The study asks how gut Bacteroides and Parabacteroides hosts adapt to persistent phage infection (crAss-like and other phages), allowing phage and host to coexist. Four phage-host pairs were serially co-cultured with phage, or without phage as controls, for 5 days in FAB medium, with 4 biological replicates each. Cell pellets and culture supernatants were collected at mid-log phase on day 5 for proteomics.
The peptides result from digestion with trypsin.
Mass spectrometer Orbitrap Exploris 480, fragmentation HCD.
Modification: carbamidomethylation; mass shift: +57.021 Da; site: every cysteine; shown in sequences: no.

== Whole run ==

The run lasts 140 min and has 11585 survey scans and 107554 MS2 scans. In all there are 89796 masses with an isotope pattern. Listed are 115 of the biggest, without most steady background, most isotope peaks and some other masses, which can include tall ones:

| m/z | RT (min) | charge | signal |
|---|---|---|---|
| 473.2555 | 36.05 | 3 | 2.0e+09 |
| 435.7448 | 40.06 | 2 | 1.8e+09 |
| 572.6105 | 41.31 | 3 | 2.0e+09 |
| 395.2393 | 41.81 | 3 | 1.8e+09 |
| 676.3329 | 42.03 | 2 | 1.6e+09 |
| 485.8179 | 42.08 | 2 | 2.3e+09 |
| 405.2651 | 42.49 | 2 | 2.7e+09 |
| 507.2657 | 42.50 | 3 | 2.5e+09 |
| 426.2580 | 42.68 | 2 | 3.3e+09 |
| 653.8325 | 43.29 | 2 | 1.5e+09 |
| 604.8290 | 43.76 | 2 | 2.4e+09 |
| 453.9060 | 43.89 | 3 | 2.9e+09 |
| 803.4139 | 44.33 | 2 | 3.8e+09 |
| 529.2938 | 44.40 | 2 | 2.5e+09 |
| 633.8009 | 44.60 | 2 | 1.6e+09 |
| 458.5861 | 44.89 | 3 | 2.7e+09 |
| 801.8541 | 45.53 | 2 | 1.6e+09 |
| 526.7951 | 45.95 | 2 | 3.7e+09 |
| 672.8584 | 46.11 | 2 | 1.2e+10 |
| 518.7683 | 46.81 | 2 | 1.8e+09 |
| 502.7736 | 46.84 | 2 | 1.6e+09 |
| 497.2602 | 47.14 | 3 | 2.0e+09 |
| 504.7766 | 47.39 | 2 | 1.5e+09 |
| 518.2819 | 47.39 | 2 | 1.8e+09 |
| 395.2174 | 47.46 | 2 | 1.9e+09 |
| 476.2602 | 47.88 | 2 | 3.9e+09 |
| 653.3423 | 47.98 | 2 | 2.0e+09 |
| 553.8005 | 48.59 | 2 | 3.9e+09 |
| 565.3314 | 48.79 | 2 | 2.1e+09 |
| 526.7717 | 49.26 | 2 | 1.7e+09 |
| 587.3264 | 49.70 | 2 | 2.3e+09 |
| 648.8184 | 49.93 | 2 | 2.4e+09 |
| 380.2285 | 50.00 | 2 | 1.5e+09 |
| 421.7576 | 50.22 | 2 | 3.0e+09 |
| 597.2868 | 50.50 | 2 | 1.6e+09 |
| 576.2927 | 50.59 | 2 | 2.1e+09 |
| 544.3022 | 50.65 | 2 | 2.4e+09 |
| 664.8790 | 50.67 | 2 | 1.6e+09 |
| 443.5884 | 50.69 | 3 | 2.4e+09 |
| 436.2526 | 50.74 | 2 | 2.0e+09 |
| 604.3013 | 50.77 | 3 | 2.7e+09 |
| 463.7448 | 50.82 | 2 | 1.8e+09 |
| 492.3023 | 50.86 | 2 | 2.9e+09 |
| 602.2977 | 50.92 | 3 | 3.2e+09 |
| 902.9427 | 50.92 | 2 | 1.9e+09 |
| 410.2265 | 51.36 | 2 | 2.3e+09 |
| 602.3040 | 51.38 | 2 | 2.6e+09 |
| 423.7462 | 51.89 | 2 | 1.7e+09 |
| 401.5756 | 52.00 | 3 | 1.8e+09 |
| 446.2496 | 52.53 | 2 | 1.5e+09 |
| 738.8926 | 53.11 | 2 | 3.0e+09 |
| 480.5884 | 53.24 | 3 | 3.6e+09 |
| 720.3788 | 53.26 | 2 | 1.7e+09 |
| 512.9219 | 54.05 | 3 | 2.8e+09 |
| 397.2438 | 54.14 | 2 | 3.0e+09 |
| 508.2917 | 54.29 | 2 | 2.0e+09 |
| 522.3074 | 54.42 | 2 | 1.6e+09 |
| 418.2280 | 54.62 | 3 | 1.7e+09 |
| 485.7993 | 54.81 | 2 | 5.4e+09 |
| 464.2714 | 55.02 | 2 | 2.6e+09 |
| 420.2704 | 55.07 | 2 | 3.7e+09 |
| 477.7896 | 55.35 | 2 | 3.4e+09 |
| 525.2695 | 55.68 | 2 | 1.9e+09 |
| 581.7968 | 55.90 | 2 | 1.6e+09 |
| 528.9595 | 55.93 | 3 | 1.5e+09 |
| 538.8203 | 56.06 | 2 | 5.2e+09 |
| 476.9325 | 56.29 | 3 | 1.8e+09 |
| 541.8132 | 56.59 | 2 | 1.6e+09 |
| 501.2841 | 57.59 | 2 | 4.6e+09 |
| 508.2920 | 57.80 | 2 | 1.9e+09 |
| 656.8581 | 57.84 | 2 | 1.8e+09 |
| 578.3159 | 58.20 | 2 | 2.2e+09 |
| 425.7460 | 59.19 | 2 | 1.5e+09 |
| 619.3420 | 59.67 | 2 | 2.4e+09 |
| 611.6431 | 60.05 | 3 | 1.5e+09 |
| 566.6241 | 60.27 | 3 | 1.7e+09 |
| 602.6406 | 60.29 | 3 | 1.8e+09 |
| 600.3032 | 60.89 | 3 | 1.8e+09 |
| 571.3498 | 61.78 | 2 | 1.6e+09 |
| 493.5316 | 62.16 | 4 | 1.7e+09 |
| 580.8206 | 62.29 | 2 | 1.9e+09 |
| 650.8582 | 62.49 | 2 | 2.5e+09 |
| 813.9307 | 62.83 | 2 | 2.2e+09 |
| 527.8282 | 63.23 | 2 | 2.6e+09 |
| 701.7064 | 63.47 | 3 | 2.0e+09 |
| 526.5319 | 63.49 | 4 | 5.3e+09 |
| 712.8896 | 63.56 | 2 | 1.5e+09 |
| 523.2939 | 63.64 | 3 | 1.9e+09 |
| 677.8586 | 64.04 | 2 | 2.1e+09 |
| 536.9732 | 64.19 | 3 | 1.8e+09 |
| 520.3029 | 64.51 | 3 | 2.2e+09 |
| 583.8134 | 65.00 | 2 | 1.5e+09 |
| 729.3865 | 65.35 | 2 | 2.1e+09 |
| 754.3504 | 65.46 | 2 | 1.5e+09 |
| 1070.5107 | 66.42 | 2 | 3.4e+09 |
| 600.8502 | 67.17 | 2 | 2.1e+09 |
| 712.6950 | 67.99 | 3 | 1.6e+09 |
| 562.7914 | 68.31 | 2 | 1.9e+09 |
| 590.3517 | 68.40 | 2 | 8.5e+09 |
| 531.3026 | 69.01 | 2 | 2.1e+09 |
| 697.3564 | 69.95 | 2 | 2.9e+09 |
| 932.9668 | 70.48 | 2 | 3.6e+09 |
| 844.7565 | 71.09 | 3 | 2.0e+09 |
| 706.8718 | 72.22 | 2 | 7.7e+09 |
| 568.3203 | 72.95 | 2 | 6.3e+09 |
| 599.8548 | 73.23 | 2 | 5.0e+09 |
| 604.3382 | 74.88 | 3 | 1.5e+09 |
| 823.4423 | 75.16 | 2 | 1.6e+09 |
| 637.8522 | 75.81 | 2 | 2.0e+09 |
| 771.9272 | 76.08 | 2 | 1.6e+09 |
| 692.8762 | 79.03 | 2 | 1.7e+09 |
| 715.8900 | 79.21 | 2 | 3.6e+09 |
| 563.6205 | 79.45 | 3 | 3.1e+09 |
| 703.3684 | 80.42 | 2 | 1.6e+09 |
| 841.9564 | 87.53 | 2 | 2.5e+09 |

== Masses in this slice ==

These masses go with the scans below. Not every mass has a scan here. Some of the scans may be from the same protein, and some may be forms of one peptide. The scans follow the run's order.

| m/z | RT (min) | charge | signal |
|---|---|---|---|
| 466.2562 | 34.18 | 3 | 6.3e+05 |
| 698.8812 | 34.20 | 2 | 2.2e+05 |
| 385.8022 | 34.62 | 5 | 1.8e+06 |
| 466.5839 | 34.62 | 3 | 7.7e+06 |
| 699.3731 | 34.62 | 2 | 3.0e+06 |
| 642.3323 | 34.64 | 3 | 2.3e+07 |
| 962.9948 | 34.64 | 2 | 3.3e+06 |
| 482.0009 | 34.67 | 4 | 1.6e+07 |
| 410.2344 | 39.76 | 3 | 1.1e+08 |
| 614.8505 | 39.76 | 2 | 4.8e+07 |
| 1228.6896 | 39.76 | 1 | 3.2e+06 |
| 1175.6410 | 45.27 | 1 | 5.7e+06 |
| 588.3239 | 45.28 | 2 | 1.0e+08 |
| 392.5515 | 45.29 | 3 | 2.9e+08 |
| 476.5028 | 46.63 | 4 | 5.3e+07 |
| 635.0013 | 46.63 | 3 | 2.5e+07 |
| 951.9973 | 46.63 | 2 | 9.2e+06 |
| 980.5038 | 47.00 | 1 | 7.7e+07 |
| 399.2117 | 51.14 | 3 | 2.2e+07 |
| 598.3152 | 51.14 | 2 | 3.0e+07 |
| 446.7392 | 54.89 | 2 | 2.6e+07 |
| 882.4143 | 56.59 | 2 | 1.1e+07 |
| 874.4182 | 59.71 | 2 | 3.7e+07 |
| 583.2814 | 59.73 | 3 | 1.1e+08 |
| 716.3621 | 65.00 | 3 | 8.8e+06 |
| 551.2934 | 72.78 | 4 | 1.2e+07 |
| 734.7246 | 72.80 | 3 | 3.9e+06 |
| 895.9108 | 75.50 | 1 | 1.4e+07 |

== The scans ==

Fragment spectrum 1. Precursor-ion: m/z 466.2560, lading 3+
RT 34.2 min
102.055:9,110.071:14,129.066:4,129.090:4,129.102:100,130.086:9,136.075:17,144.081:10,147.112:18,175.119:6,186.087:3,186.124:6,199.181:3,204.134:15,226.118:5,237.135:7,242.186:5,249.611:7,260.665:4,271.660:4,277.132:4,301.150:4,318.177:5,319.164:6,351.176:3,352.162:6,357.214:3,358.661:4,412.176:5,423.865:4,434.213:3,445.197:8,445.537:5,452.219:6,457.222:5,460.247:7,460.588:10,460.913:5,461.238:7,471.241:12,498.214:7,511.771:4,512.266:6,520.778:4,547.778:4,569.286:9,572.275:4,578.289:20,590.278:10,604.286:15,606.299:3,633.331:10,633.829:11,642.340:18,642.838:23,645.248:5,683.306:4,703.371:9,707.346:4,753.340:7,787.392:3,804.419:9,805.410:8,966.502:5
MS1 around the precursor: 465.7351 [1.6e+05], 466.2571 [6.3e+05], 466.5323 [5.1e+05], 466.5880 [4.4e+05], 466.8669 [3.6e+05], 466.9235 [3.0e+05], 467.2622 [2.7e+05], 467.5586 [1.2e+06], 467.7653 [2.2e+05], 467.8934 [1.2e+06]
Fragment ions: 147.112 y1 +K; 204.134 y2 +G; 318.177 y3 +N; 703.371 y7; 804.419 y8 +T; 471.241 y9^2+ +H; 520.778 y10^2+ +V; 578.289 y11^2+ +D; 642.340 y12^2+ +K; 242.186 b2 +LK; 357.214 b3 +D; 966.502 b9; 129.102 y1-18; 130.086 y1-17; 186.124 y2-18; 301.150 y3-17; 787.392 y8-17; 511.771 y10-18^2+; 512.266 y10-17^2+; 569.286 y11-18^2+; 633.331 y12-18^2+; 633.829 y12-17^2+; 460.247 precursor-18^3+; 352.162 int DVH; 110.071 immonium H; 642.838 y12^2+ isotope
Ranked matches:
  LKDVHTGNTLNGK (confidence 99%)
From: Elongation factor G (DWX27_15790, A0A3E4KYX4, Bacteroides intestinalis)
Apparently also in the isolation window: VHNM[Oxidation]M[Oxidation]YENAEK (3+), giving 237.135 b2; 351.176 b3; 461.238 y4; 498.214 b4; 590.278 y5; 645.248 b5; 753.340 y6

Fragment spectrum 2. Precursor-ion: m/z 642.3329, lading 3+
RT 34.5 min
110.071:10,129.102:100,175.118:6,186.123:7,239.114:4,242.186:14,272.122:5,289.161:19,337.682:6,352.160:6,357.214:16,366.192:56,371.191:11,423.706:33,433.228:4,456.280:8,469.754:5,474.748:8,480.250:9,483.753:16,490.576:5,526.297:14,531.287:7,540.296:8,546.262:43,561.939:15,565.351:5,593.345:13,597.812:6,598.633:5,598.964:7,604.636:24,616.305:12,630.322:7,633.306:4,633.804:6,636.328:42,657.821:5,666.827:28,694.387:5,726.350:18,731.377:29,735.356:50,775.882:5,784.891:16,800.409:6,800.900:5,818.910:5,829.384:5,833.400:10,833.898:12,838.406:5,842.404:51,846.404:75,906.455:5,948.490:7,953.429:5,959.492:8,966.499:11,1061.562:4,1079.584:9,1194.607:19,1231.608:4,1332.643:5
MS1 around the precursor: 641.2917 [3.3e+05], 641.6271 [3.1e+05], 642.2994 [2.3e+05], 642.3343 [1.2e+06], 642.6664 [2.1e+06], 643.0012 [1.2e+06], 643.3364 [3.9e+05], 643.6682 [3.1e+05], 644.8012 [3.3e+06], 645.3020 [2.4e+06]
Compared with scan 1, the neutral mass is about 528.23 Da heavier. Shared peaks include that scan's b2, b3 and b9. Moved by the same mass, divided by the ion's charge: scan 1's y3 to 846.404 (y8 here), y7 to 1231.608 (y12 here), y8 to 1332.643 (y13 here), y9^2+ to 735.356 (y14^2+ here), y10^2+ to 784.891 (y15^2+ here).
Fragment ions: 175.118 y1 +R; 289.161 y2 +N; 546.262 y5 +GAE; 337.682 y6^2+ +K; 731.377 y7 +G; 366.192 y7^2+; 846.404 y8 +N[Deamidated]; 423.706 y8^2+; 959.492 y9 +L; 480.250 y9^2+; 1231.608 y12 +GNT; 616.305 y12^2+; 1332.643 y13 +T; 666.827 y13^2+; 735.356 y14^2+ +H; 784.891 y15^2+ +V; 842.404 y16^2+ +D; 561.939 y16^3+; 906.455 y17^2+ +K; 604.636 y17^3+; 242.186 b2 +LK; 357.214 b3 +D; 456.280 b4 +V; 593.345 b5 +H; 694.387 b6 +T; 433.228 b8^2+ +GN; 966.499 b9 +T; 483.753 b9^2+; 1079.584 b10 +L; 540.296 b10^2+; 1194.607 b11 +N[Deamidated]; 597.812 b11^2+; 818.910 b16^2+; 829.384 y8-17; 657.821 y13-18^2+; 726.350 y14-18^2+; 775.882 y15-18^2+; 833.400 y16-18^2+; 833.898 y16-17^2+; 948.490 b9-18; 474.748 b9-18^2+; 1061.562 b10-18; 531.287 b10-18^2+; 636.328 precursor-18^3+; 186.123 int GK; 239.114 int HT; 352.160 int DVH; 110.071 immonium H
Ranked matches:
  LKDVHTGNTLN[Deamidated]GKGAENR (confidence 99%)
From: Elongation factor G (DWX27_15790, A0A3E4KYX4, Bacteroides intestinalis)

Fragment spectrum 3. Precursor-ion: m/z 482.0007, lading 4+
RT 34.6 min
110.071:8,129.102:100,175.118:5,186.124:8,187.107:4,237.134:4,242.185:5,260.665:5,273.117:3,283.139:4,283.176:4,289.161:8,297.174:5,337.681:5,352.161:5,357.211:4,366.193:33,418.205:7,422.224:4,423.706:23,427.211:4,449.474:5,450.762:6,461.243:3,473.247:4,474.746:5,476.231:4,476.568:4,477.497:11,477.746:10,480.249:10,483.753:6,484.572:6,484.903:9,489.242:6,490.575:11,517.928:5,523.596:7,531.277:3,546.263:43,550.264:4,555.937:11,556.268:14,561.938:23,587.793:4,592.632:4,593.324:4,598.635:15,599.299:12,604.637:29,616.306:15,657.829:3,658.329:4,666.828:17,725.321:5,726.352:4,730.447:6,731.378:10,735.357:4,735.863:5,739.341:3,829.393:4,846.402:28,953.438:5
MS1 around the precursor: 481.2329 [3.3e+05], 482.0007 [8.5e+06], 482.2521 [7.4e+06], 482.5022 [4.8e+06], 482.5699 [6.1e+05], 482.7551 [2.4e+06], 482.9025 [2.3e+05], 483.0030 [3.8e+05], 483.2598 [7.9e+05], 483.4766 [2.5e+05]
The same neutral mass as scan 2, at another charge and at about the same time. Shared peaks include that scan's y8, y8^2+, y9^2+, y12^2+, y13^2+, y14^2+, y16^3+ and y17^3+.
Fragment ions: 175.118 y1 +R; 289.161 y2 +N; 418.205 y3 +E; 489.242 y4 +A; 546.263 y5 +G; 337.681 y6^2+ +K; 731.378 y7 +G; 366.193 y7^2+; 846.402 y8 +N[Deamidated]; 423.706 y8^2+; 480.249 y9^2+ +L; 587.793 y11^2+ +NT; 616.306 y12^2+ +G; 666.828 y13^2+ +T; 735.357 y14^2+ +H; 490.575 y14^3+; 523.596 y15^3+ +V; 561.938 y16^3+ +D; 604.637 y17^3+ +K; 242.185 b2 +LK; 357.211 b3 +D; 297.174 b5^2+ +VH; 483.753 b9^2+; 657.829 y13-18^2+; 726.352 y14-18^2+; 474.746 b9-18^2+; 477.497 precursor-18^4+; 477.746 precursor-17^4+; 186.124 int GK; 237.134 int VH; 273.117 int TGN; 352.161 int DVH; 110.071 immonium H; 658.329 y13-18^2+ isotope; 735.863 y14^2+ isotope
Ranked matches:
  LKDVHTGNTLN[Deamidated]GKGAENR (confidence 99%)
From: Elongation factor G (DWX27_15790, A0A3E4KYX4, Bacteroides intestinalis)

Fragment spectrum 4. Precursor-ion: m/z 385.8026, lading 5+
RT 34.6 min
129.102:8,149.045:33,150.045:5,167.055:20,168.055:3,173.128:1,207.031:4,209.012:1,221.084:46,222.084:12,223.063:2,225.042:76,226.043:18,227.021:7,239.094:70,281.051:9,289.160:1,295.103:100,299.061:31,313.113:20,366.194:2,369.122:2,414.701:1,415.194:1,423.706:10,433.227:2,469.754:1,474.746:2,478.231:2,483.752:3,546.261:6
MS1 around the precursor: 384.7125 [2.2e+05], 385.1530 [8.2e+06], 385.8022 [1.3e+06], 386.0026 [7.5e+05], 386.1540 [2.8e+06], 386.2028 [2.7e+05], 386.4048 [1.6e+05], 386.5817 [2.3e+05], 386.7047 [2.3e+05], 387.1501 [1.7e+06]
The same neutral mass as scan 2, at another charge and at about the same time. The peaks in common include that scan's b8^2+, b9^2+, y2, y5, y7^2+ and y8^2+.
Fragment ions: 289.160 y2 +NR; 546.261 y5 +GAE; 366.194 y7^2+ +GK; 423.706 y8^2+ +N[Deamidated]; 433.227 b8^2+; 483.752 b9^2+ +T; 414.701 y8-18^2+; 415.194 y8-17^2+; 474.746 b9-18^2+
Ranked matches:
  LKDVHTGNTLN[Deamidated]GKGAENR (confidence 80%)
From: Elongation factor G (DWX27_15790, A0A3E4KYX4, Bacteroides intestinalis), if the peptide is right

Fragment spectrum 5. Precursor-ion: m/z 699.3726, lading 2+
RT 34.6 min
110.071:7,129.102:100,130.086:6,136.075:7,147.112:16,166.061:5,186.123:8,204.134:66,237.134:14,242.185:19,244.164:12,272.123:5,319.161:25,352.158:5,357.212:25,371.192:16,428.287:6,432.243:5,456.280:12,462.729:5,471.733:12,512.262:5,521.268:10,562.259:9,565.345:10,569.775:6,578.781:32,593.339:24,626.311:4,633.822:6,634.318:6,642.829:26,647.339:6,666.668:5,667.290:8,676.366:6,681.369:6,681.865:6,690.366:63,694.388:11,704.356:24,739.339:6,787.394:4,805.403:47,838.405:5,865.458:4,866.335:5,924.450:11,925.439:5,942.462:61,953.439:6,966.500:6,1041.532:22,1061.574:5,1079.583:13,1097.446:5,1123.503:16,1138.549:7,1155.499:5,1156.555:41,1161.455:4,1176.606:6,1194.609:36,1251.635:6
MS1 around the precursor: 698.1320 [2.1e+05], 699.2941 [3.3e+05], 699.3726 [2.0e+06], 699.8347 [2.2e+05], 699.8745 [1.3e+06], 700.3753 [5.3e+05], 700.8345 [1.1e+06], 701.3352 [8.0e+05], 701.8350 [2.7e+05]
Relative to scan 1, this peptide measures about 0.98 Da heavier. The peaks in common include that scan's b2, b3, b9, y1 and y2. Moved by the same mass, divided by the ion's charge: that scan's y3 to 319.161, y7 to 704.356, y8 to 805.403, y9^2+ to 471.733, y10^2+ to 521.268.
Fragment ions: 147.112 y1 +K; 204.134 y2 +G; 319.161 y3 +N[Deamidated]; 432.243 y4 +L; 647.339 y6 +NT; 704.356 y7 +G; 805.403 y8 +T; 942.462 y9 +H; 471.733 y9^2+; 1041.532 y10 +V; 521.268 y10^2+; 1156.555 y11 +D; 578.781 y11^2+; 642.829 y12^2+ +K; 242.185 b2 +LK; 357.212 b3 +D; 456.280 b4 +V; 593.339 b5 +H; 694.388 b6 +T; 865.458 b8 +GN; 966.500 b9 +T; 1079.583 b10 +L; 1194.609 b11 +N[Deamidated]; 1251.635 b12 +G; 129.102 y1-18; 130.086 y1-17; 186.123 y2-18; 787.394 y8-18; 924.450 y9-18; 925.439 y9-17; 462.729 y9-18^2+; 512.262 y10-18^2+; 1138.549 y11-18; 569.775 y11-18^2+; 633.822 y12-18^2+; 634.318 y12-17^2+; 1061.574 b10-18; 1176.606 b11-18; 428.287 a4; 565.345 a5; 690.366 precursor-18^2+; 237.134 int VH; 352.158 int DVH; 110.071 immonium H
Ranked matches:
  LKDVHTGNTLN[Deamidated]GK (confidence 99%)
From: Elongation factor G (DWX27_15790, A0A3E4KYX4, Bacteroides intestinalis)

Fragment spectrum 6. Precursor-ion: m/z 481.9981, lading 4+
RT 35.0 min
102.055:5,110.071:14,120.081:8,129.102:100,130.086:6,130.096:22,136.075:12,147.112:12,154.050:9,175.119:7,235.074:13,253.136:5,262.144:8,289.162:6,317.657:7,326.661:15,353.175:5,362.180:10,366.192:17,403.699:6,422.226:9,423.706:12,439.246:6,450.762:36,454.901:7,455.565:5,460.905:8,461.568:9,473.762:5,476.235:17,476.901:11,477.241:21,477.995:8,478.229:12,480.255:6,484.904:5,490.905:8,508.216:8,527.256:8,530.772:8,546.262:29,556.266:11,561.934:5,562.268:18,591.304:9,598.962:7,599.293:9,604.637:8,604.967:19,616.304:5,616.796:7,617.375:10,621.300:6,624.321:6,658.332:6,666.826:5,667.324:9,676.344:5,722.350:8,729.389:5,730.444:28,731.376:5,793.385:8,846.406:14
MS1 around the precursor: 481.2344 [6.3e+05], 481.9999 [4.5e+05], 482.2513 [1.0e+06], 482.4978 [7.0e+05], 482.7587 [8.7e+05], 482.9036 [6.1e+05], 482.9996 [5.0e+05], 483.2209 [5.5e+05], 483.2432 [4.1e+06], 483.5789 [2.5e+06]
The same precursor as scan 3 and at about the same time. Shared peaks include scan 3's y7, y7^2+, y8, y8^2+, y12^2+, y13^2+, y16^3+ and y17^3+.
Fragment ions: 175.119 y1 +R; 289.162 y2 +N; 546.262 y5 +GAE; 731.376 y7 +GK; 366.192 y7^2+; 846.406 y8 +N[Deamidated]; 423.706 y8^2+; 530.772 y10^2+ +TL; 616.304 y12^2+ +GN; 666.826 y13^2+ +T; 561.934 y16^3+ +DVH; 604.637 y17^3+ +K; 102.055 immonium E; 110.071 immonium H
Ranked matches:
  LKDVHTGNTLN[Deamidated]GKGAENR (confidence 99%)
From: Elongation factor G (DWX27_15790, A0A3E4KYX4, Bacteroides intestinalis)

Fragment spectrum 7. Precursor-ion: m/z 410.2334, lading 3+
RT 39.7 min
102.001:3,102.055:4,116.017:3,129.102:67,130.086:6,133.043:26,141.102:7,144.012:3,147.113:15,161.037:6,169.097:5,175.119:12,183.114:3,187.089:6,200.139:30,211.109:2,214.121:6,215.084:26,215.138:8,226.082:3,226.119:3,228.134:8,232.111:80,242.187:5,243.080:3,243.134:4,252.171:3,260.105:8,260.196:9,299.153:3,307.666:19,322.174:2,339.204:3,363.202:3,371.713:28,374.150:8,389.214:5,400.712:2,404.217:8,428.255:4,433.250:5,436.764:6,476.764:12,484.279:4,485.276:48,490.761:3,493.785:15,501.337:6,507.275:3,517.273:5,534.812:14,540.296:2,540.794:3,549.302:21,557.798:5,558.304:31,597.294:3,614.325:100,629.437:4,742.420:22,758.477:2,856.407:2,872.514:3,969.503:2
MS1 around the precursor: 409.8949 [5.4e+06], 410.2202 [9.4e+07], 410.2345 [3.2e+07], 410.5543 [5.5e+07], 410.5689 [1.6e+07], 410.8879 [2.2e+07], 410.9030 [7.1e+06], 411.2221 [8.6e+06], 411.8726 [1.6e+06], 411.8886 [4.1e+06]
Fragment ions: 147.113 y1 +K; 260.196 y2 +I; 501.337 y4 +LQ; 629.437 y5 +K; 758.477 y6 +E; 872.514 y7 +N; 436.764 y7^2+; 493.785 y8^2+ +N; 558.304 y9^2+ +E; 243.134 b2 +LE; 969.503 b8; 129.102 y1-18; 130.086 y1-17; 242.187 y2-18; 428.255 y7-17^2+; 485.276 y8-17^2+; 549.302 y9-18^2+; 215.138 a2; 102.055 immonium E
Ranked matches:
  LENNEKLQIK (confidence 99%)
From: Elongation factor G (DWX27_15790, A0A3E4KYX4, Bacteroides intestinalis)

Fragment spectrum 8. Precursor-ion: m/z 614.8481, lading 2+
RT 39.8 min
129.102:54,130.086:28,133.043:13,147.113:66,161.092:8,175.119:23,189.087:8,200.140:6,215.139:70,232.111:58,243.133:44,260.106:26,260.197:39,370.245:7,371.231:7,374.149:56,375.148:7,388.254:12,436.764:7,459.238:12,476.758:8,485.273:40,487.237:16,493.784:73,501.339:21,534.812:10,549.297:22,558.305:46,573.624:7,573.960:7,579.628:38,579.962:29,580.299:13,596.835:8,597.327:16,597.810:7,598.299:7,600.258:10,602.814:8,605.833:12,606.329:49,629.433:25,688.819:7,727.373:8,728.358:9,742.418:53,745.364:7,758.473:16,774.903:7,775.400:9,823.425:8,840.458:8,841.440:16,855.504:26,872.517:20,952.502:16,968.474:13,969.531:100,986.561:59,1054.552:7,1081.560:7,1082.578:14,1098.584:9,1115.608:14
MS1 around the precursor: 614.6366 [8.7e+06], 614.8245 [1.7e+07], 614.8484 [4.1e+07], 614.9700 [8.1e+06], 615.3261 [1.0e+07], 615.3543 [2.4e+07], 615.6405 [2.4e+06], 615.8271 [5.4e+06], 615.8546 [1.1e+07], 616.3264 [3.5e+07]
Same neutral mass as scan 7, at another charge and at about the same time. Recurring here: scan 7's y2, y4, y5, y6, y7, y7^2+, y8^2+ and y9^2+.
Fragment ions: 147.113 y1 +K; 260.197 y2 +I; 388.254 y3 +Q; 501.339 y4 +L; 629.433 y5 +K; 758.473 y6 +E; 872.517 y7 +N; 436.764 y7^2+; 986.561 y8 +N; 493.784 y8^2+; 1115.608 y9 +E; 558.305 y9^2+; 243.133 b2 +LE; 600.258 b5 +NNE; 728.358 b6 +K; 841.440 b7 +L; 1082.578 b9 +QI; 129.102 y1-18; 130.086 y1-17; 370.245 y3-18; 371.231 y3-17; 969.531 y8-17; 485.273 y8-17^2+; 1098.584 y9-17; 549.297 y9-18^2+; 823.425 b7-18; 215.139 a2; 606.329 precursor-17^2+
Ranked matches:
  LENNEKLQIK (confidence 99%)
From: Elongation factor G (DWX27_15790, A0A3E4KYX4, Bacteroides intestinalis)

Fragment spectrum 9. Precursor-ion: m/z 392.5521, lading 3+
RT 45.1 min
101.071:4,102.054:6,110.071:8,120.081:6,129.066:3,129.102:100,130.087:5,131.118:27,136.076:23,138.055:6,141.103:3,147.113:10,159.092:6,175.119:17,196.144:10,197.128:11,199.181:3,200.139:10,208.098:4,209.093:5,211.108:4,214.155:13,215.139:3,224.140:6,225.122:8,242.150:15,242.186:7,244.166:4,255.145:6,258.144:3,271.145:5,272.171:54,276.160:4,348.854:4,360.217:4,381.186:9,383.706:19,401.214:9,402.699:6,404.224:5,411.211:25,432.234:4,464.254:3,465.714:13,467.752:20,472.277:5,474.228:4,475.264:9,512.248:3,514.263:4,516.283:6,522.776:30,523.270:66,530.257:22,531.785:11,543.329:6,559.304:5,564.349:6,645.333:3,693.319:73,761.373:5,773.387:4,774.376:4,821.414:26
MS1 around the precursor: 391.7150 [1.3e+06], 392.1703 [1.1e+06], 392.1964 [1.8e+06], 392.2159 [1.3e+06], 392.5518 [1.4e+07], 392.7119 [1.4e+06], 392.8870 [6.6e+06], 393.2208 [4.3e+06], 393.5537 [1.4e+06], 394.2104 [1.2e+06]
Fragment ions: 175.119 y1 +R; 272.171 y2 +P; 401.214 y3 +E; 530.257 y4 +E; 693.319 y5 +Y; 821.414 y6 +K; 411.211 y6^2+; 467.752 y7^2+ +I; 531.785 y8^2+ +Q; 242.150 b2 +LQ; 255.145 y2-17; 512.248 y4-18; 402.699 y6-17^2+; 522.776 y8-18^2+; 523.270 y8-17^2+; 224.140 b2-18; 225.122 b2-17; 214.155 a2; 242.186 int IK; 101.071 immonium Q; 102.054 immonium E; 136.076 immonium Y
Ranked matches:
  LQIKYEEPR (confidence 99%)
From: Elongation factor G (DWX27_15790, A0A3E4KYX4, Bacteroides intestinalis)

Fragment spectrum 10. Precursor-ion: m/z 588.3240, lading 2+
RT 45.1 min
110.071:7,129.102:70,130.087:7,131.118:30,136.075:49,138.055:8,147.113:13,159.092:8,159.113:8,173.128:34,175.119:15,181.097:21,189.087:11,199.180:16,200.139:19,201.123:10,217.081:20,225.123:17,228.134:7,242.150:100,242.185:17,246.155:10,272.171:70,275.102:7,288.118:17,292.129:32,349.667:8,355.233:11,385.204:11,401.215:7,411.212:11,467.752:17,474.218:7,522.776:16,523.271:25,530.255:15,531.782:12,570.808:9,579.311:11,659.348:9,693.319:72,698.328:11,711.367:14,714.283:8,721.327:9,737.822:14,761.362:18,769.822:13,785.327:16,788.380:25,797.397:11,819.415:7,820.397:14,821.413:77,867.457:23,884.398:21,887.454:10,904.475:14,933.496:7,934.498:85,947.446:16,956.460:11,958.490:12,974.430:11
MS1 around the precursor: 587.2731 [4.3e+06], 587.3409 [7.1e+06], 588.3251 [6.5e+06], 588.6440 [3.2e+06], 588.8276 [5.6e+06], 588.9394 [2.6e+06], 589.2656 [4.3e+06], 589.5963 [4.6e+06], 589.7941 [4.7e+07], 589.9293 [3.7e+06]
The same neutral mass as scan 9, at another charge and at about the same time. The peaks in common include that scan's y2, y3, y4, y5, y6, y6^2+, y7^2+ and y8^2+.
Fragment ions: 175.119 y1 +R; 272.171 y2 +P; 401.215 y3 +E; 530.255 y4 +E; 693.319 y5 +Y; 821.413 y6 +K; 411.212 y6^2+; 934.498 y7 +I; 467.752 y7^2+; 531.782 y8^2+ +Q; 242.150 b2 +LQ; 355.233 b3 +I; 904.475 b7; 522.776 y8-18^2+; 523.271 y8-17^2+; 225.123 b2-17; 887.454 b7-17; 242.185 int IK; 136.075 immonium Y
Ranked matches:
  LQIKYEEPR (confidence 99%)
From: Elongation factor G (DWX27_15790, A0A3E4KYX4, Bacteroides intestinalis)
Apparently also in the isolation window: SLVHNM[Oxidation]VVGVSEGYKK (3+), giving 147.113 y1; 201.123 b2; 698.328 b6; 711.367 y6; 797.397 b7; 867.457 y8

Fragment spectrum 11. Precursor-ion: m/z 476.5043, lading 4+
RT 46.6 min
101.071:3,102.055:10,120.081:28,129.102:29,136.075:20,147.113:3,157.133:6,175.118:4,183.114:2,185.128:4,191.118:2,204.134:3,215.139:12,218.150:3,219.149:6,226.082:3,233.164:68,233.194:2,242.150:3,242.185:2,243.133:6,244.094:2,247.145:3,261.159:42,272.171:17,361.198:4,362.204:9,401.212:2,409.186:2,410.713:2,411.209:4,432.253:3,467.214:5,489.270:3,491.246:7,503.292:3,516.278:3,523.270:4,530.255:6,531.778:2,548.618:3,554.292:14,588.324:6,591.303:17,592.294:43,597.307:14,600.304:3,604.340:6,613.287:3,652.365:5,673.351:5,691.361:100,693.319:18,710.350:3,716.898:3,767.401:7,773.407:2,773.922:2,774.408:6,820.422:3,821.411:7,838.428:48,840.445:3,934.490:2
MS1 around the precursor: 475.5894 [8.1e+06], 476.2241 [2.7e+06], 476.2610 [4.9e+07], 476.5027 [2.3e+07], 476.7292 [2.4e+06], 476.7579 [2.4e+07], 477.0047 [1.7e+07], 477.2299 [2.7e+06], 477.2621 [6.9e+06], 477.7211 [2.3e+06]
Against scan 8, the neutral mass is about 674.31 Da heavier. Shared peaks include that scan's b2. Moved by the same mass, divided by the ion's charge: that scan's y1 to 821.411 (y6 here), y2 to 934.490 (y7 here), y7^2+ to 773.922 (y12^2+ here).
Fragment ions: 175.118 y1 +R; 272.171 y2 +P; 401.212 y3 +E; 530.255 y4 +E; 693.319 y5 +Y; 821.411 y6 +K; 411.209 y6^2+; 934.490 y7 +I; 531.778 y8^2+ +Q; 588.324 y9^2+ +L; 652.365 y10^2+ +K; 716.898 y11^2+ +E; 773.922 y12^2+ +N; 516.278 y12^3+; 554.292 y13^3+ +N; 597.307 y14^3+ +E; 243.133 b2 +LE; 523.270 y8-17^2+; 710.350 b6-18; 215.139 a2; 101.071 immonium Q; 102.055 immonium E; 136.075 immonium Y
Ranked matches:
  LENNEKLQIKYEEPR (confidence 99%)
From: Elongation factor G (DWX27_15790, A0A3E4KYX4, Bacteroides intestinalis)
Apparently also in the isolation window: IFVTEGTGK (2+), giving 147.113 y1; 204.134 y2; 261.159 b2; 362.204 y4; 491.246 y5; 592.294 y6; 691.361 y7; 838.428 y8

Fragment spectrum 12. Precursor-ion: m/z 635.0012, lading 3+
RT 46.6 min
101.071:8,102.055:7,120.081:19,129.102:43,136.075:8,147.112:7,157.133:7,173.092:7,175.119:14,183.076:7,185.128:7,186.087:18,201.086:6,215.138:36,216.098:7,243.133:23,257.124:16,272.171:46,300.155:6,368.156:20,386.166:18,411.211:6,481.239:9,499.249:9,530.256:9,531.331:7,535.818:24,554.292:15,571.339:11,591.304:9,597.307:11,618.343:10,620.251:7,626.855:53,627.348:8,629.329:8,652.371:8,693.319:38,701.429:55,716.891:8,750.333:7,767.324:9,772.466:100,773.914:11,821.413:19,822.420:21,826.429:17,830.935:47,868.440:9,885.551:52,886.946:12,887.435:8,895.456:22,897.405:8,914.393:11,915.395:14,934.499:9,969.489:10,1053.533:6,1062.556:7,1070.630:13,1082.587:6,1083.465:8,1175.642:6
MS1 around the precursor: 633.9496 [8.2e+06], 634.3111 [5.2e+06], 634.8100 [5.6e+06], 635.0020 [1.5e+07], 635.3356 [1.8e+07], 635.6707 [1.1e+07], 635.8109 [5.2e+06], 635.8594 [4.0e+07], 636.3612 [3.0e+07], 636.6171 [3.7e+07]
The same neutral mass as scan 11, in a different charge state and at about the same time. The peaks in common include scan 11's y6, y6^2+, y7, y10^2+, y11^2+, y12^2+, y13^3+ and y14^3+.
Fragment ions: 175.119 y1 +R; 272.171 y2 +P; 530.256 y4 +EE; 693.319 y5 +Y; 821.413 y6 +K; 411.211 y6^2+; 934.499 y7 +I; 1062.556 y8 +Q; 1175.642 y9 +L; 652.371 y10^2+ +K; 716.891 y11^2+ +E; 773.914 y12^2+ +N; 830.935 y13^2+ +N; 554.292 y13^3+; 895.456 y14^2+ +E; 597.307 y14^3+; 243.133 b2 +LE; 1082.587 b9; 822.420 y13-17^2+; 886.946 y14-17^2+; 215.138 a2; 629.329 precursor-17^3+; 101.071 immonium Q; 102.055 immonium E; 136.075 immonium Y
Ranked matches:
  LENNEKLQIKYEEPR (confidence 99%)
From: Elongation factor G (DWX27_15790, A0A3E4KYX4, Bacteroides intestinalis)

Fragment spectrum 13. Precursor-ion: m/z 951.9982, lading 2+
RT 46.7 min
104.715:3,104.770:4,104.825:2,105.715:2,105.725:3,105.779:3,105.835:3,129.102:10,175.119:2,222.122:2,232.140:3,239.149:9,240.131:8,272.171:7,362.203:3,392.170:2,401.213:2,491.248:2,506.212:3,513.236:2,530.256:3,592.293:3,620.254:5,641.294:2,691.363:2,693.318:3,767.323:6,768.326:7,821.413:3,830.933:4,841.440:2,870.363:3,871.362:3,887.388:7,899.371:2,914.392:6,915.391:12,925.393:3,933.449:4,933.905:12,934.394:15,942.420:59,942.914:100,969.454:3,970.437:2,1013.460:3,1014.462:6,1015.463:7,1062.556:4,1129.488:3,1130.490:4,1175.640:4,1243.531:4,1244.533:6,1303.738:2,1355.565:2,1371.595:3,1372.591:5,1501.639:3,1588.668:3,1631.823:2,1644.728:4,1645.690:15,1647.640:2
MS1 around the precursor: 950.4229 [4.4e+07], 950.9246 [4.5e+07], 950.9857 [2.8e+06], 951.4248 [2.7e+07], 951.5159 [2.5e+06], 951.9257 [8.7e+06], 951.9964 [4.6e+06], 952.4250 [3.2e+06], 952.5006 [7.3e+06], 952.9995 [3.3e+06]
Same neutral mass as scan 12, in a different charge state and at about the same time. Recurring here: scan 12's y1, y2, y4, y5, y6, y8, y9 and y13^2+.
Fragment ions: 175.119 y1 +R; 272.171 y2 +P; 401.213 y3 +E; 530.256 y4 +E; 693.318 y5 +Y; 821.413 y6 +K; 1062.556 y8 +QI; 1175.640 y9 +L; 1303.738 y10 +K; 830.933 y13^2+ +NNE; 841.440 b7; 1631.823 b13
Ranked matches:
  LENNEKLQIKYEEPR (confidence 90%)
From: Elongation factor G (DWX27_15790, A0A3E4KYX4, Bacteroides intestinalis)
Apparently also in the isolation window: QKGSEQNDVFFNNCGR (2+), giving 232.140 y2; 392.170 y3; 506.212 y4; 620.254 y5; 767.323 y6; 887.388 b8; 914.392 y7; 1013.460 y8

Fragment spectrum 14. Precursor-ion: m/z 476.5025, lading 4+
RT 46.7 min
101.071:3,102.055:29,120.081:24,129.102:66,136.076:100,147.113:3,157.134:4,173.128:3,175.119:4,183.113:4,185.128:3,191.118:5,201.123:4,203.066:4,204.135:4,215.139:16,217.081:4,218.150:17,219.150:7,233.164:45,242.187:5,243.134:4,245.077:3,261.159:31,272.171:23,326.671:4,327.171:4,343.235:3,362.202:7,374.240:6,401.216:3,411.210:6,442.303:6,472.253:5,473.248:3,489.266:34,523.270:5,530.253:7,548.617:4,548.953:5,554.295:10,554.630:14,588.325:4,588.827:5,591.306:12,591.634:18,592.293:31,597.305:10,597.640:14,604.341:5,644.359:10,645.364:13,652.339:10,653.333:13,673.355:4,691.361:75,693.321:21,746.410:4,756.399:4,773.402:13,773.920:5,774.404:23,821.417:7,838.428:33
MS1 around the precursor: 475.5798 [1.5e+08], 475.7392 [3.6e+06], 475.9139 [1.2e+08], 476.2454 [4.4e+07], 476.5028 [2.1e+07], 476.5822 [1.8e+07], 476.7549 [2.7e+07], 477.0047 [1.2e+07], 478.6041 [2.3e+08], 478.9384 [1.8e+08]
The same neutral mass as scan 12, in a different charge state and at about the same time. The peaks in common include that scan's y2, y4, y5, y6, y6^2+, y12^2+, y13^3+ and y14^3+.
Fragment ions: 175.119 y1 +R; 272.171 y2 +P; 401.216 y3 +E; 530.253 y4 +E; 693.321 y5 +Y; 821.417 y6 +K; 411.210 y6^2+; 588.325 y9^2+ +LQI; 773.920 y12^2+ +NEK; 554.295 y13^3+ +N; 597.305 y14^3+ +E; 243.134 b2 +LE; 523.270 y8-17^2+; 215.139 a2; 472.253 precursor-17^4+; 101.071 immonium Q; 102.055 immonium E; 136.076 immonium Y; 554.630 y13^3+ isotope; 588.827 y9^2+ isotope; 597.640 y14^3+ isotope
Ranked matches:
  LENNEKLQIKYEEPR (confidence 99%)
From: Elongation factor G (DWX27_15790, A0A3E4KYX4, Bacteroides intestinalis)
Apparently also in the isolation window: KLTVSDEYNGVKA (3+), giving 218.150 y2; 242.187 b2; 343.235 b3; 374.240 y4; 442.303 b4; 644.359 b6; 773.402 b7

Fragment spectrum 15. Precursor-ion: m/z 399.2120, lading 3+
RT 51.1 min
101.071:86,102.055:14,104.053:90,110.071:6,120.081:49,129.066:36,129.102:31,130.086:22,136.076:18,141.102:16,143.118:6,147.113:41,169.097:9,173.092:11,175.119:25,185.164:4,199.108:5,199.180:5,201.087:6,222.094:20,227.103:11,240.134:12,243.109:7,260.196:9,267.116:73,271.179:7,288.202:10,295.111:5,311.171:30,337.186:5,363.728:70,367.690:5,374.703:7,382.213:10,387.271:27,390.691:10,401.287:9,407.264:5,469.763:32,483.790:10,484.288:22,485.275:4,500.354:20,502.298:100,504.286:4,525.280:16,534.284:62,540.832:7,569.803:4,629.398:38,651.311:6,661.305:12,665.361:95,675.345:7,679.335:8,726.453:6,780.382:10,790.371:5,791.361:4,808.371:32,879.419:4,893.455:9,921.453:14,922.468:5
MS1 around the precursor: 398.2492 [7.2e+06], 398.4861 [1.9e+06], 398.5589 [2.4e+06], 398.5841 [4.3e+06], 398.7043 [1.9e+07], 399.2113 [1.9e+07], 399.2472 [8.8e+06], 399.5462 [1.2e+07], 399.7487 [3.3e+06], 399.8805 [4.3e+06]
Fragment ions: 147.113 y1 +K; 260.196 y2 +I; 407.264 y3 +F; 469.763 y7^2+; 534.284 y8^2+ +E; 569.803 y9^2+ +A; 129.066 b2 +GA; 129.102 y1-18; 130.086 y1-17; 504.286 y4-17; 525.280 y8-18^2+; 101.071 a2; 102.055 immonium E; 120.081 immonium F
Ranked matches:
  GAENRFNFIK (confidence 99%)
From: Elongation factor G (DWX27_15790, A0A3E4KYX4, Bacteroides intestinalis)
Apparently also in the isolation window: APEVILR (2+), giving 169.097 b2; 175.119 y1; 288.202 y2; 401.287 y3; 500.354 y4; 629.398 y5; 726.453 y6

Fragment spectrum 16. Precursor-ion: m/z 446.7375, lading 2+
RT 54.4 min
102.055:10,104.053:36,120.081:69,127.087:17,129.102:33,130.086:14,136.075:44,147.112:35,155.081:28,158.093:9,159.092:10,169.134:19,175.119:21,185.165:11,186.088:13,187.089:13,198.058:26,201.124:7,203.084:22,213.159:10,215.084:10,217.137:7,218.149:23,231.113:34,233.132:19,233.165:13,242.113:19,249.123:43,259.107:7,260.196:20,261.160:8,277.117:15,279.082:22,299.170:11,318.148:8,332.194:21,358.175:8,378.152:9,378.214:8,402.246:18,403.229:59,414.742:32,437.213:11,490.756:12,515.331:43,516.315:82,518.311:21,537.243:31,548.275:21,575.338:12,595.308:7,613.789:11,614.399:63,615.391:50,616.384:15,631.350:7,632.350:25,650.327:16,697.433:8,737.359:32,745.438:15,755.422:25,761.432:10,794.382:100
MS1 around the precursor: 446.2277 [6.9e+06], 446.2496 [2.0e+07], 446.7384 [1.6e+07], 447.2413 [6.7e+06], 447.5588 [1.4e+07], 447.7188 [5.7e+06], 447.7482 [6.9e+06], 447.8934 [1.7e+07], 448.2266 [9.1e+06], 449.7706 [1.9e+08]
Fragment ions: 175.119 y1 +R; 402.246 y3 +LN; 515.331 y4 +I; 614.399 y5 +V; 745.438 y6 +M; 279.082 b2 +M[Oxidation]M; 378.152 b3 +V; 158.093 y1-17; 215.084 b2-64; 414.742 precursor-64^2+; 104.053 immonium M
Ranked matches:
  M[Oxidation]MVILNR (confidence 60%)
  MM[Oxidation]VILNR (confidence 30%)
The peaks do not settle the modification site.
From: Elongation factor G (DWX27_15790, A0A3E4KYX4, Bacteroides intestinalis)

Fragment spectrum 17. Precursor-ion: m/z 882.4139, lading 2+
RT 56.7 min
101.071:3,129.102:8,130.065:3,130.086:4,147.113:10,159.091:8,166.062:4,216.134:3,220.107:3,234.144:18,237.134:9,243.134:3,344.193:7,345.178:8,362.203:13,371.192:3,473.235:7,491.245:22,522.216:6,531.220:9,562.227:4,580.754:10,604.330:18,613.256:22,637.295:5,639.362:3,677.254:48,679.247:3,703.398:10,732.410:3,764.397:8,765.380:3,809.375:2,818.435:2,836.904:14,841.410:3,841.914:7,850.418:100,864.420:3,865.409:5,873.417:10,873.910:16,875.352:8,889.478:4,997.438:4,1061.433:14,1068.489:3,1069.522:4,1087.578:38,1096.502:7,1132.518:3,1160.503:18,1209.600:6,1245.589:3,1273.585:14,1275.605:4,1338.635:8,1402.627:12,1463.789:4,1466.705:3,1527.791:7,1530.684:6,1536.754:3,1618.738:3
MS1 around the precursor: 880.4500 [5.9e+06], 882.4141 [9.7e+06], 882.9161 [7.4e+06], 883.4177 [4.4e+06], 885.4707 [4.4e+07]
Fragment ions: 147.113 y1 +K; 234.144 y2 +S; 362.203 y3 +Q; 491.245 y4 +E; 604.330 y5 +I; 703.398 y6 +V; 889.478 y7 +W; 1087.578 y9 +PT; 562.227 b4; 677.254 b5 +D; 875.352 b7 +PT; 1061.433 b8 +W; 531.220 b8^2+; 1160.503 b9 +V; 580.754 b9^2+; 1273.585 b10 +I; 637.295 b10^2+; 1402.627 b11 +E; 1530.684 b12 +Q; 129.102 y1-18; 130.086 y1-17; 216.134 y2-18; 344.193 y3-18; 345.178 y3-17; 473.235 y4-18; 613.256 b5-64; 997.438 b8-64; 522.216 b8-18^2+; 1096.502 b9-64; 1338.635 b11-64; 1245.589 a10; 850.418 precursor-64^2+; 873.417 precursor-18^2+; 873.910 precursor-17^2+; 243.134 int IE; 371.192 int IEQ; 101.071 immonium Q; 159.091 immonium W
Ranked matches:
  M[Oxidation]REEDPTWVIEQSK (confidence 99%)
From: Elongation factor G (DWX27_15790, A0A3E4KYX4, Bacteroides intestinalis)

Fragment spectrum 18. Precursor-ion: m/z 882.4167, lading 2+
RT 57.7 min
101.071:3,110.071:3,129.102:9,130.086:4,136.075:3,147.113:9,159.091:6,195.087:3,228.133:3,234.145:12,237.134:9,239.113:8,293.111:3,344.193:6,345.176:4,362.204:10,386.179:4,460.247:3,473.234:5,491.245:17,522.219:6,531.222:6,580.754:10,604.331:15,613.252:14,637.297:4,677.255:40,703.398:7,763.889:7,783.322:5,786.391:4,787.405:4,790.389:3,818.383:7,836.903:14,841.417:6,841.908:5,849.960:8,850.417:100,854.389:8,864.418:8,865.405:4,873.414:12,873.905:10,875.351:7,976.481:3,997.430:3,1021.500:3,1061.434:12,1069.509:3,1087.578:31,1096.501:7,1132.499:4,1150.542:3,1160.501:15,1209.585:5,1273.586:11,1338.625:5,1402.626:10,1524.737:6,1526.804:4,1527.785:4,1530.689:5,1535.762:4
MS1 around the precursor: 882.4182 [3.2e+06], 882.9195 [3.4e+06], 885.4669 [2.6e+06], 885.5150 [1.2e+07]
The same precursor as scan 17. The peaks in common include scan 17's b12, y1, y2, y3, y4, y5, y6 and y9.
Fragment ions: 147.113 y1 +K; 234.145 y2 +S; 362.204 y3 +Q; 491.245 y4 +E; 604.331 y5 +I; 703.398 y6 +V; 1087.578 y9 +PTW; 677.255 b5; 875.351 b7 +PT; 1061.434 b8 +W; 531.222 b8^2+; 1160.501 b9 +V; 580.754 b9^2+; 1273.586 b10 +I; 637.297 b10^2+; 1402.626 b11 +E; 1530.689 b12 +Q; 129.102 y1-18; 130.086 y1-17; 344.193 y3-18; 345.176 y3-17; 473.234 y4-18; 997.430 b8-64; 522.219 b8-18^2+; 1096.501 b9-64; 1209.585 b10-64; 1338.625 b11-64; 850.417 precursor-64^2+; 873.414 precursor-18^2+; 873.905 precursor-17^2+; 101.071 immonium Q; 159.091 immonium W
Ranked matches:
  M[Oxidation]REEDPTWVIEQSK (confidence 99%)
From: Elongation factor G (DWX27_15790, A0A3E4KYX4, Bacteroides intestinalis)

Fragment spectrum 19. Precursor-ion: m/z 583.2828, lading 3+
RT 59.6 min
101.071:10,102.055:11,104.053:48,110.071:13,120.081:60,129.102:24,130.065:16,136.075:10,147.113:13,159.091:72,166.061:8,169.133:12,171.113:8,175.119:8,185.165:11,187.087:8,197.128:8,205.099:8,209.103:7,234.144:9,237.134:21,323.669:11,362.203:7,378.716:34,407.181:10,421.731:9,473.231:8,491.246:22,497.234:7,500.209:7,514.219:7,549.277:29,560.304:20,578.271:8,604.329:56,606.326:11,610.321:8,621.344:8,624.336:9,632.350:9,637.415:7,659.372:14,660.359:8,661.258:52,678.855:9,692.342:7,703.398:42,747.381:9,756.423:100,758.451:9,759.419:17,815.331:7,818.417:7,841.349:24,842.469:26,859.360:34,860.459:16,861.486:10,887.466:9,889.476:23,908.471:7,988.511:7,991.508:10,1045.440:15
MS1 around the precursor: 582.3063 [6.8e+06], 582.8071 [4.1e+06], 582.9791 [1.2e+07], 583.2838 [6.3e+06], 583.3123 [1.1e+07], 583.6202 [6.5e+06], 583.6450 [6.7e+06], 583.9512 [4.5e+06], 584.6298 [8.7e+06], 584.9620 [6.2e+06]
Against scan 17, this peptide measures about 15.99 Da lighter. Recurring here: scan 17's y1, y2, y3, y4, y5, y6 and y7. Shifted by that mass: that scan's b5 to 661.258, b7 to 859.360, b8 to 1045.440.
Fragment ions: 147.113 y1 +K; 234.144 y2 +S; 362.203 y3 +Q; 491.246 y4 +E; 604.329 y5 +I; 703.398 y6 +V; 889.476 y7 +W; 661.258 b5; 859.360 b7 +PT; 1045.440 b8 +W; 129.102 y1-18; 473.231 y4-18; 841.349 b7-18; 514.219 b8-18^2+; 101.071 immonium Q; 102.055 immonium E; 104.053 immonium M; 159.091 immonium W
Ranked matches:
  MREEDPTWVIEQSK (confidence 99%)
From: Elongation factor G (DWX27_15790, A0A3E4KYX4, Bacteroides intestinalis)
Apparently also in the isolation window: VHPTGGPITMPVGDQIK (3+), giving 237.134 b2; 549.277 b6; 560.304 y5; 659.372 y6; 756.423 y7; 759.419 b8; 860.459 b9; 887.466 y8; 988.511 y9; 991.508 b10

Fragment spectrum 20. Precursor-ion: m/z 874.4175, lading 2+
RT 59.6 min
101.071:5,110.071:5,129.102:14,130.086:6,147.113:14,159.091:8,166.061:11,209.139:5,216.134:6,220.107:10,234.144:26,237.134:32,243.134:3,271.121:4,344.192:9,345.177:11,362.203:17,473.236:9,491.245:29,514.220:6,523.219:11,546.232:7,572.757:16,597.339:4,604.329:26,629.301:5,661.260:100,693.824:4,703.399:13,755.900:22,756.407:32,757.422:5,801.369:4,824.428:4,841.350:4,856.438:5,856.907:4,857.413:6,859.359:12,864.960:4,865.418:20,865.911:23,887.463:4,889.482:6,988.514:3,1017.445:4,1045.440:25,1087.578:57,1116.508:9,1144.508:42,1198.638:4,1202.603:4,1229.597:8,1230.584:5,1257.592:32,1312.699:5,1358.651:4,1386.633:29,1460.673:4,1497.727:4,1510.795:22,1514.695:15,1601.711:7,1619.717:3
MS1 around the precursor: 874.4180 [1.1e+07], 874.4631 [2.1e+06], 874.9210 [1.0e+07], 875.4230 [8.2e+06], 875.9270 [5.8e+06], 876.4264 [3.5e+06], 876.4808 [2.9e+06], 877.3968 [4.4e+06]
The same neutral mass as scan 19, at another charge and at about the same time. Shared peaks include that scan's b8, y1, y2, y3, y4, y5, y6 and y7.
Fragment ions: 147.113 y1 +K; 234.144 y2 +S; 362.203 y3 +Q; 491.245 y4 +E; 604.329 y5 +I; 703.399 y6 +V; 889.482 y7 +W; 1087.578 y9 +PT; 1202.603 y10 +D; 546.232 b4; 661.260 b5 +D; 859.359 b7 +PT; 1045.440 b8 +W; 523.219 b8^2+; 1144.508 b9 +V; 572.757 b9^2+; 1257.592 b10 +I; 629.301 b10^2+; 1386.633 b11 +E; 693.824 b11^2+; 1514.695 b12 +Q; 1601.711 b13 +S; 801.369 b13^2+; 129.102 y1-18; 130.086 y1-17; 216.134 y2-18; 344.192 y3-18; 345.177 y3-17; 473.236 y4-18; 271.121 b2-17; 841.350 b7-18; 514.220 b8-18^2+; 1017.445 a8; 1116.508 a9; 1229.597 a10; 865.418 precursor-18^2+; 865.911 precursor-17^2+; 243.134 int IE; 597.339 int PTWVI; 101.071 immonium Q; 159.091 immonium W
Ranked matches:
  MREEDPTWVIEQSK (confidence 99%)
From: Elongation factor G (DWX27_15790, A0A3E4KYX4, Bacteroides intestinalis)
Apparently also in the isolation window: VHPTGGPITMPVGDQIK (2+), giving 237.134 b2; 887.463 y8; 988.514 y9; 1312.699 y13; 1510.795 y15

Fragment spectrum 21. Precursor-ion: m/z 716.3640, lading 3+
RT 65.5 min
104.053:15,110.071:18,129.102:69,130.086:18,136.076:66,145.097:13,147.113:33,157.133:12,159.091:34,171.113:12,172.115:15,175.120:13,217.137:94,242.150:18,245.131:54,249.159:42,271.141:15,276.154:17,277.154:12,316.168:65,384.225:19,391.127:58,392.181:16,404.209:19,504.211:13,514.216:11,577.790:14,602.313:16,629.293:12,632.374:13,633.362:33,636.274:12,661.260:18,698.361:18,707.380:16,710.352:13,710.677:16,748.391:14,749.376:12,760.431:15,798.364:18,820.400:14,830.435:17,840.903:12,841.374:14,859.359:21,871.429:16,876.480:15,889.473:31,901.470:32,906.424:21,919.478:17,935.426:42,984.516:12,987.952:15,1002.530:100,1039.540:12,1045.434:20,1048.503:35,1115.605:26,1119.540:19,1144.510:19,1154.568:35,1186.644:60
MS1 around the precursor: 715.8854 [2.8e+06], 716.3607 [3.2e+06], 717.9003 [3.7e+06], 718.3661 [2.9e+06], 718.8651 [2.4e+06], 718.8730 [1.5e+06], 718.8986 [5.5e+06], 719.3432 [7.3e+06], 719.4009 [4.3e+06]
Fragment ions: 175.120 y1 +R; 632.374 y5; 760.431 y6 +Q; 889.473 y7 +E; 661.260 b5; 859.359 b7 +PT; 1045.434 b8 +W; 1144.510 b9 +V; 629.293 b10^2+ +I; 514.216 b8-18^2+; 710.352 precursor-17^3+; 104.053 immonium M; 159.091 immonium W
Ranked matches:
  MREEDPTWVIEQSKELR as its M+1 isotope (confidence 90%)
From: Elongation factor G (DWX27_15790, A0A3E4KYX4, Bacteroides intestinalis)

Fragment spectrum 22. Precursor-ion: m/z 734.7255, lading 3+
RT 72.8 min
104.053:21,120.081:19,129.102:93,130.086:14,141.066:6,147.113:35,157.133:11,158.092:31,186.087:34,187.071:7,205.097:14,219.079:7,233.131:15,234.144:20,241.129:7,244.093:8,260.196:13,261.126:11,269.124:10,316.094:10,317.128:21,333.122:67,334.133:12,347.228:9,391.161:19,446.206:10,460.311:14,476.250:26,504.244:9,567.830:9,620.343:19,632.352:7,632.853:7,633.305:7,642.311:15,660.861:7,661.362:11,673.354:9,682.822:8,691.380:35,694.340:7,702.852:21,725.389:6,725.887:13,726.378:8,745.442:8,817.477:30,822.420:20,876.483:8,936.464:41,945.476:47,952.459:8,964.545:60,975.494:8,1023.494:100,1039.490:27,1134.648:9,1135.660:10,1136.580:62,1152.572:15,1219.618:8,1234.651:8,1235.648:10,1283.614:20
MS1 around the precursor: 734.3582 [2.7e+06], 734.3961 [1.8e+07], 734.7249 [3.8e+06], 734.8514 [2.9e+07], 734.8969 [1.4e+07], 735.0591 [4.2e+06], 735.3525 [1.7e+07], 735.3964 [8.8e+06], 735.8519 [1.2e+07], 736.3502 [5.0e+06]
Fragment ions: 745.442 y6; 876.483 y7 +M; 1234.651 y10 +TEK; 945.476 y16^2+; 673.354 y17^3+ +K; 158.092 y1-17; 936.464 y16-18^2+; 476.250 b9-17^2+; 157.133 a2; 104.053 immonium M; 1235.648 y10 isotope
Ranked matches:
  AIKPLNESDTEKMMVILNR (confidence 60%)
From: Elongation factor G (DWX27_15790, A0A3E4KYX4, Bacteroides intestinalis), if the peptide is right
Apparently also in the isolation window: NAM[Oxidation]LSNMACSLIK (2+), giving 147.113 y1; 186.087 b2; 260.196 y2; 333.122 b3; 446.206 b4; 460.311 y4; 620.343 y5; 691.380 y6; 822.420 y7; 1023.494 y9; 1136.580 y10; 1283.614 y11

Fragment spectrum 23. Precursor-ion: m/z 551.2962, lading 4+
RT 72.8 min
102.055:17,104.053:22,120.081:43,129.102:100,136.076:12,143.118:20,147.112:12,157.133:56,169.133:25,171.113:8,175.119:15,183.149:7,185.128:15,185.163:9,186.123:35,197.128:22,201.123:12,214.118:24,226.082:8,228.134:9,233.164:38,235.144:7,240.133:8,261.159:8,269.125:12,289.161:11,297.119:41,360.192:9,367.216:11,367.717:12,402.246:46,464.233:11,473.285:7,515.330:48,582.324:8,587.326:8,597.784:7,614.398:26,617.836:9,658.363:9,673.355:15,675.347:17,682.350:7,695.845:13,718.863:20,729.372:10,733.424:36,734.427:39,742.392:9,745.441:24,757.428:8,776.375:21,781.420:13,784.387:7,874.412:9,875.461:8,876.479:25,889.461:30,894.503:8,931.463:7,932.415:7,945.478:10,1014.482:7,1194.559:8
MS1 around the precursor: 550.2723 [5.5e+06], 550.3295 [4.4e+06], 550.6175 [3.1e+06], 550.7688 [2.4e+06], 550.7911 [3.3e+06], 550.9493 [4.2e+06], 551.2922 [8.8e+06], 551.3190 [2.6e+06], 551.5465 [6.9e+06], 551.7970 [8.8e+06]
Fragment ions: 175.119 y1 +R; 289.161 y2 +N; 402.246 y3 +L; 515.330 y4 +I; 614.398 y5 +V; 745.441 y6 +M; 876.479 y7 +M; 617.836 y10^2+ +TEK; 675.347 y11^2+ +D; 718.863 y12^2+ +S; 945.478 y16^2+; 673.355 y17^3+ +K; 185.128 b2 +AI; 729.372 b13^2+; 197.128 b4-17^2+; 157.133 a2; 102.055 immonium E; 104.053 immonium M
Ranked matches:
  AIKPLNESDTEKMMVILNR (confidence 99%)
From: Elongation factor G (DWX27_15790, A0A3E4KYX4, Bacteroides intestinalis)

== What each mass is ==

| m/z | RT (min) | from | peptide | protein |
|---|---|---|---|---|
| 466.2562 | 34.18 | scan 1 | LKDVHTGNTLNGK | Elongation factor G (A0A3E4KYX4) |
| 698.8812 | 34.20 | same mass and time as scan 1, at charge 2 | LKDVHTGNTLNGK | Elongation factor G (A0A3E4KYX4) |
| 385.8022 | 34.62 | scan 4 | LKDVHTGNTLN[Deamidated]GKGAENR (uncertain) | Elongation factor G (A0A3E4KYX4), if the peptide is right |
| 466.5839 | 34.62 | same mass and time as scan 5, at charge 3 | LKDVHTGNTLN[Deamidated]GK | Elongation factor G (A0A3E4KYX4) |
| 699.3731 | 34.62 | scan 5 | LKDVHTGNTLN[Deamidated]GK | Elongation factor G (A0A3E4KYX4) |
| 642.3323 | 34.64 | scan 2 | LKDVHTGNTLN[Deamidated]GKGAENR | Elongation factor G (A0A3E4KYX4) |
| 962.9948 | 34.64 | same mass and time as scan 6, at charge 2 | LKDVHTGNTLN[Deamidated]GKGAENR | Elongation factor G (A0A3E4KYX4) |
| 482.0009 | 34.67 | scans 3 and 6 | LKDVHTGNTLN[Deamidated]GKGAENR | Elongation factor G (A0A3E4KYX4) |
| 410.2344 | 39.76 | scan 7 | LENNEKLQIK | Elongation factor G (A0A3E4KYX4) |
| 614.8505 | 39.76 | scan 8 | LENNEKLQIK | Elongation factor G (A0A3E4KYX4) |
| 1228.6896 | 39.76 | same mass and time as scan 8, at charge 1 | LENNEKLQIK | Elongation factor G (A0A3E4KYX4) |
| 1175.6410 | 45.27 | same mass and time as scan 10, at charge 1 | LQIKYEEPR | Elongation factor G (A0A3E4KYX4) |
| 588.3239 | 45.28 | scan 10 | LQIKYEEPR | Elongation factor G (A0A3E4KYX4) |
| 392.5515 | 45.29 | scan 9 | LQIKYEEPR | Elongation factor G (A0A3E4KYX4) |
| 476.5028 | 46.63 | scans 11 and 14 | LENNEKLQIKYEEPR | Elongation factor G (A0A3E4KYX4) |
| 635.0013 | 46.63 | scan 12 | LENNEKLQIKYEEPR | Elongation factor G (A0A3E4KYX4) |
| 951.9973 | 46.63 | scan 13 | LENNEKLQIKYEEPR | Elongation factor G (A0A3E4KYX4) |
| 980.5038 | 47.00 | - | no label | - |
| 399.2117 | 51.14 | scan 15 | GAENRFNFIK | Elongation factor G (A0A3E4KYX4) |
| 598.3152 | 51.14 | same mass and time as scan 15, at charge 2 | GAENRFNFIK | Elongation factor G (A0A3E4KYX4) |
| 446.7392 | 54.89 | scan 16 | M[Oxidation]MVILNR (site uncertain) | Elongation factor G (A0A3E4KYX4) |
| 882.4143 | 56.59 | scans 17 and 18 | M[Oxidation]REEDPTWVIEQSK | Elongation factor G (A0A3E4KYX4) |
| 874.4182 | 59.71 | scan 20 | MREEDPTWVIEQSK | Elongation factor G (A0A3E4KYX4) |
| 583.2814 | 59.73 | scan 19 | MREEDPTWVIEQSK | Elongation factor G (A0A3E4KYX4) |
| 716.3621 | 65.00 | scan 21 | MREEDPTWVIEQSKELR as its M+1 isotope | Elongation factor G (A0A3E4KYX4) |
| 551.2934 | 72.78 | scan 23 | AIKPLNESDTEKMMVILNR | Elongation factor G (A0A3E4KYX4) |
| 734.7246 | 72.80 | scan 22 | AIKPLNESDTEKMMVILNR (uncertain) | Elongation factor G (A0A3E4KYX4), if the peptide is right |
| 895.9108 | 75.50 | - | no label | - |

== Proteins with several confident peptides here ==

- Scans 1, 2, 3, 5, 6, 7, 8, 9, 10, 11, 12, 13, 14, 15, 16, 17, 18, 19, 20, 21 and 23: 10 peptides of Elongation factor G (DWX27_15790, A0A3E4KYX4, Bacteroides intestinalis). These scans cover residues 372-394, 403-438 and 457-471 of its 718 residues. Scans 4 and 22 may belong here too.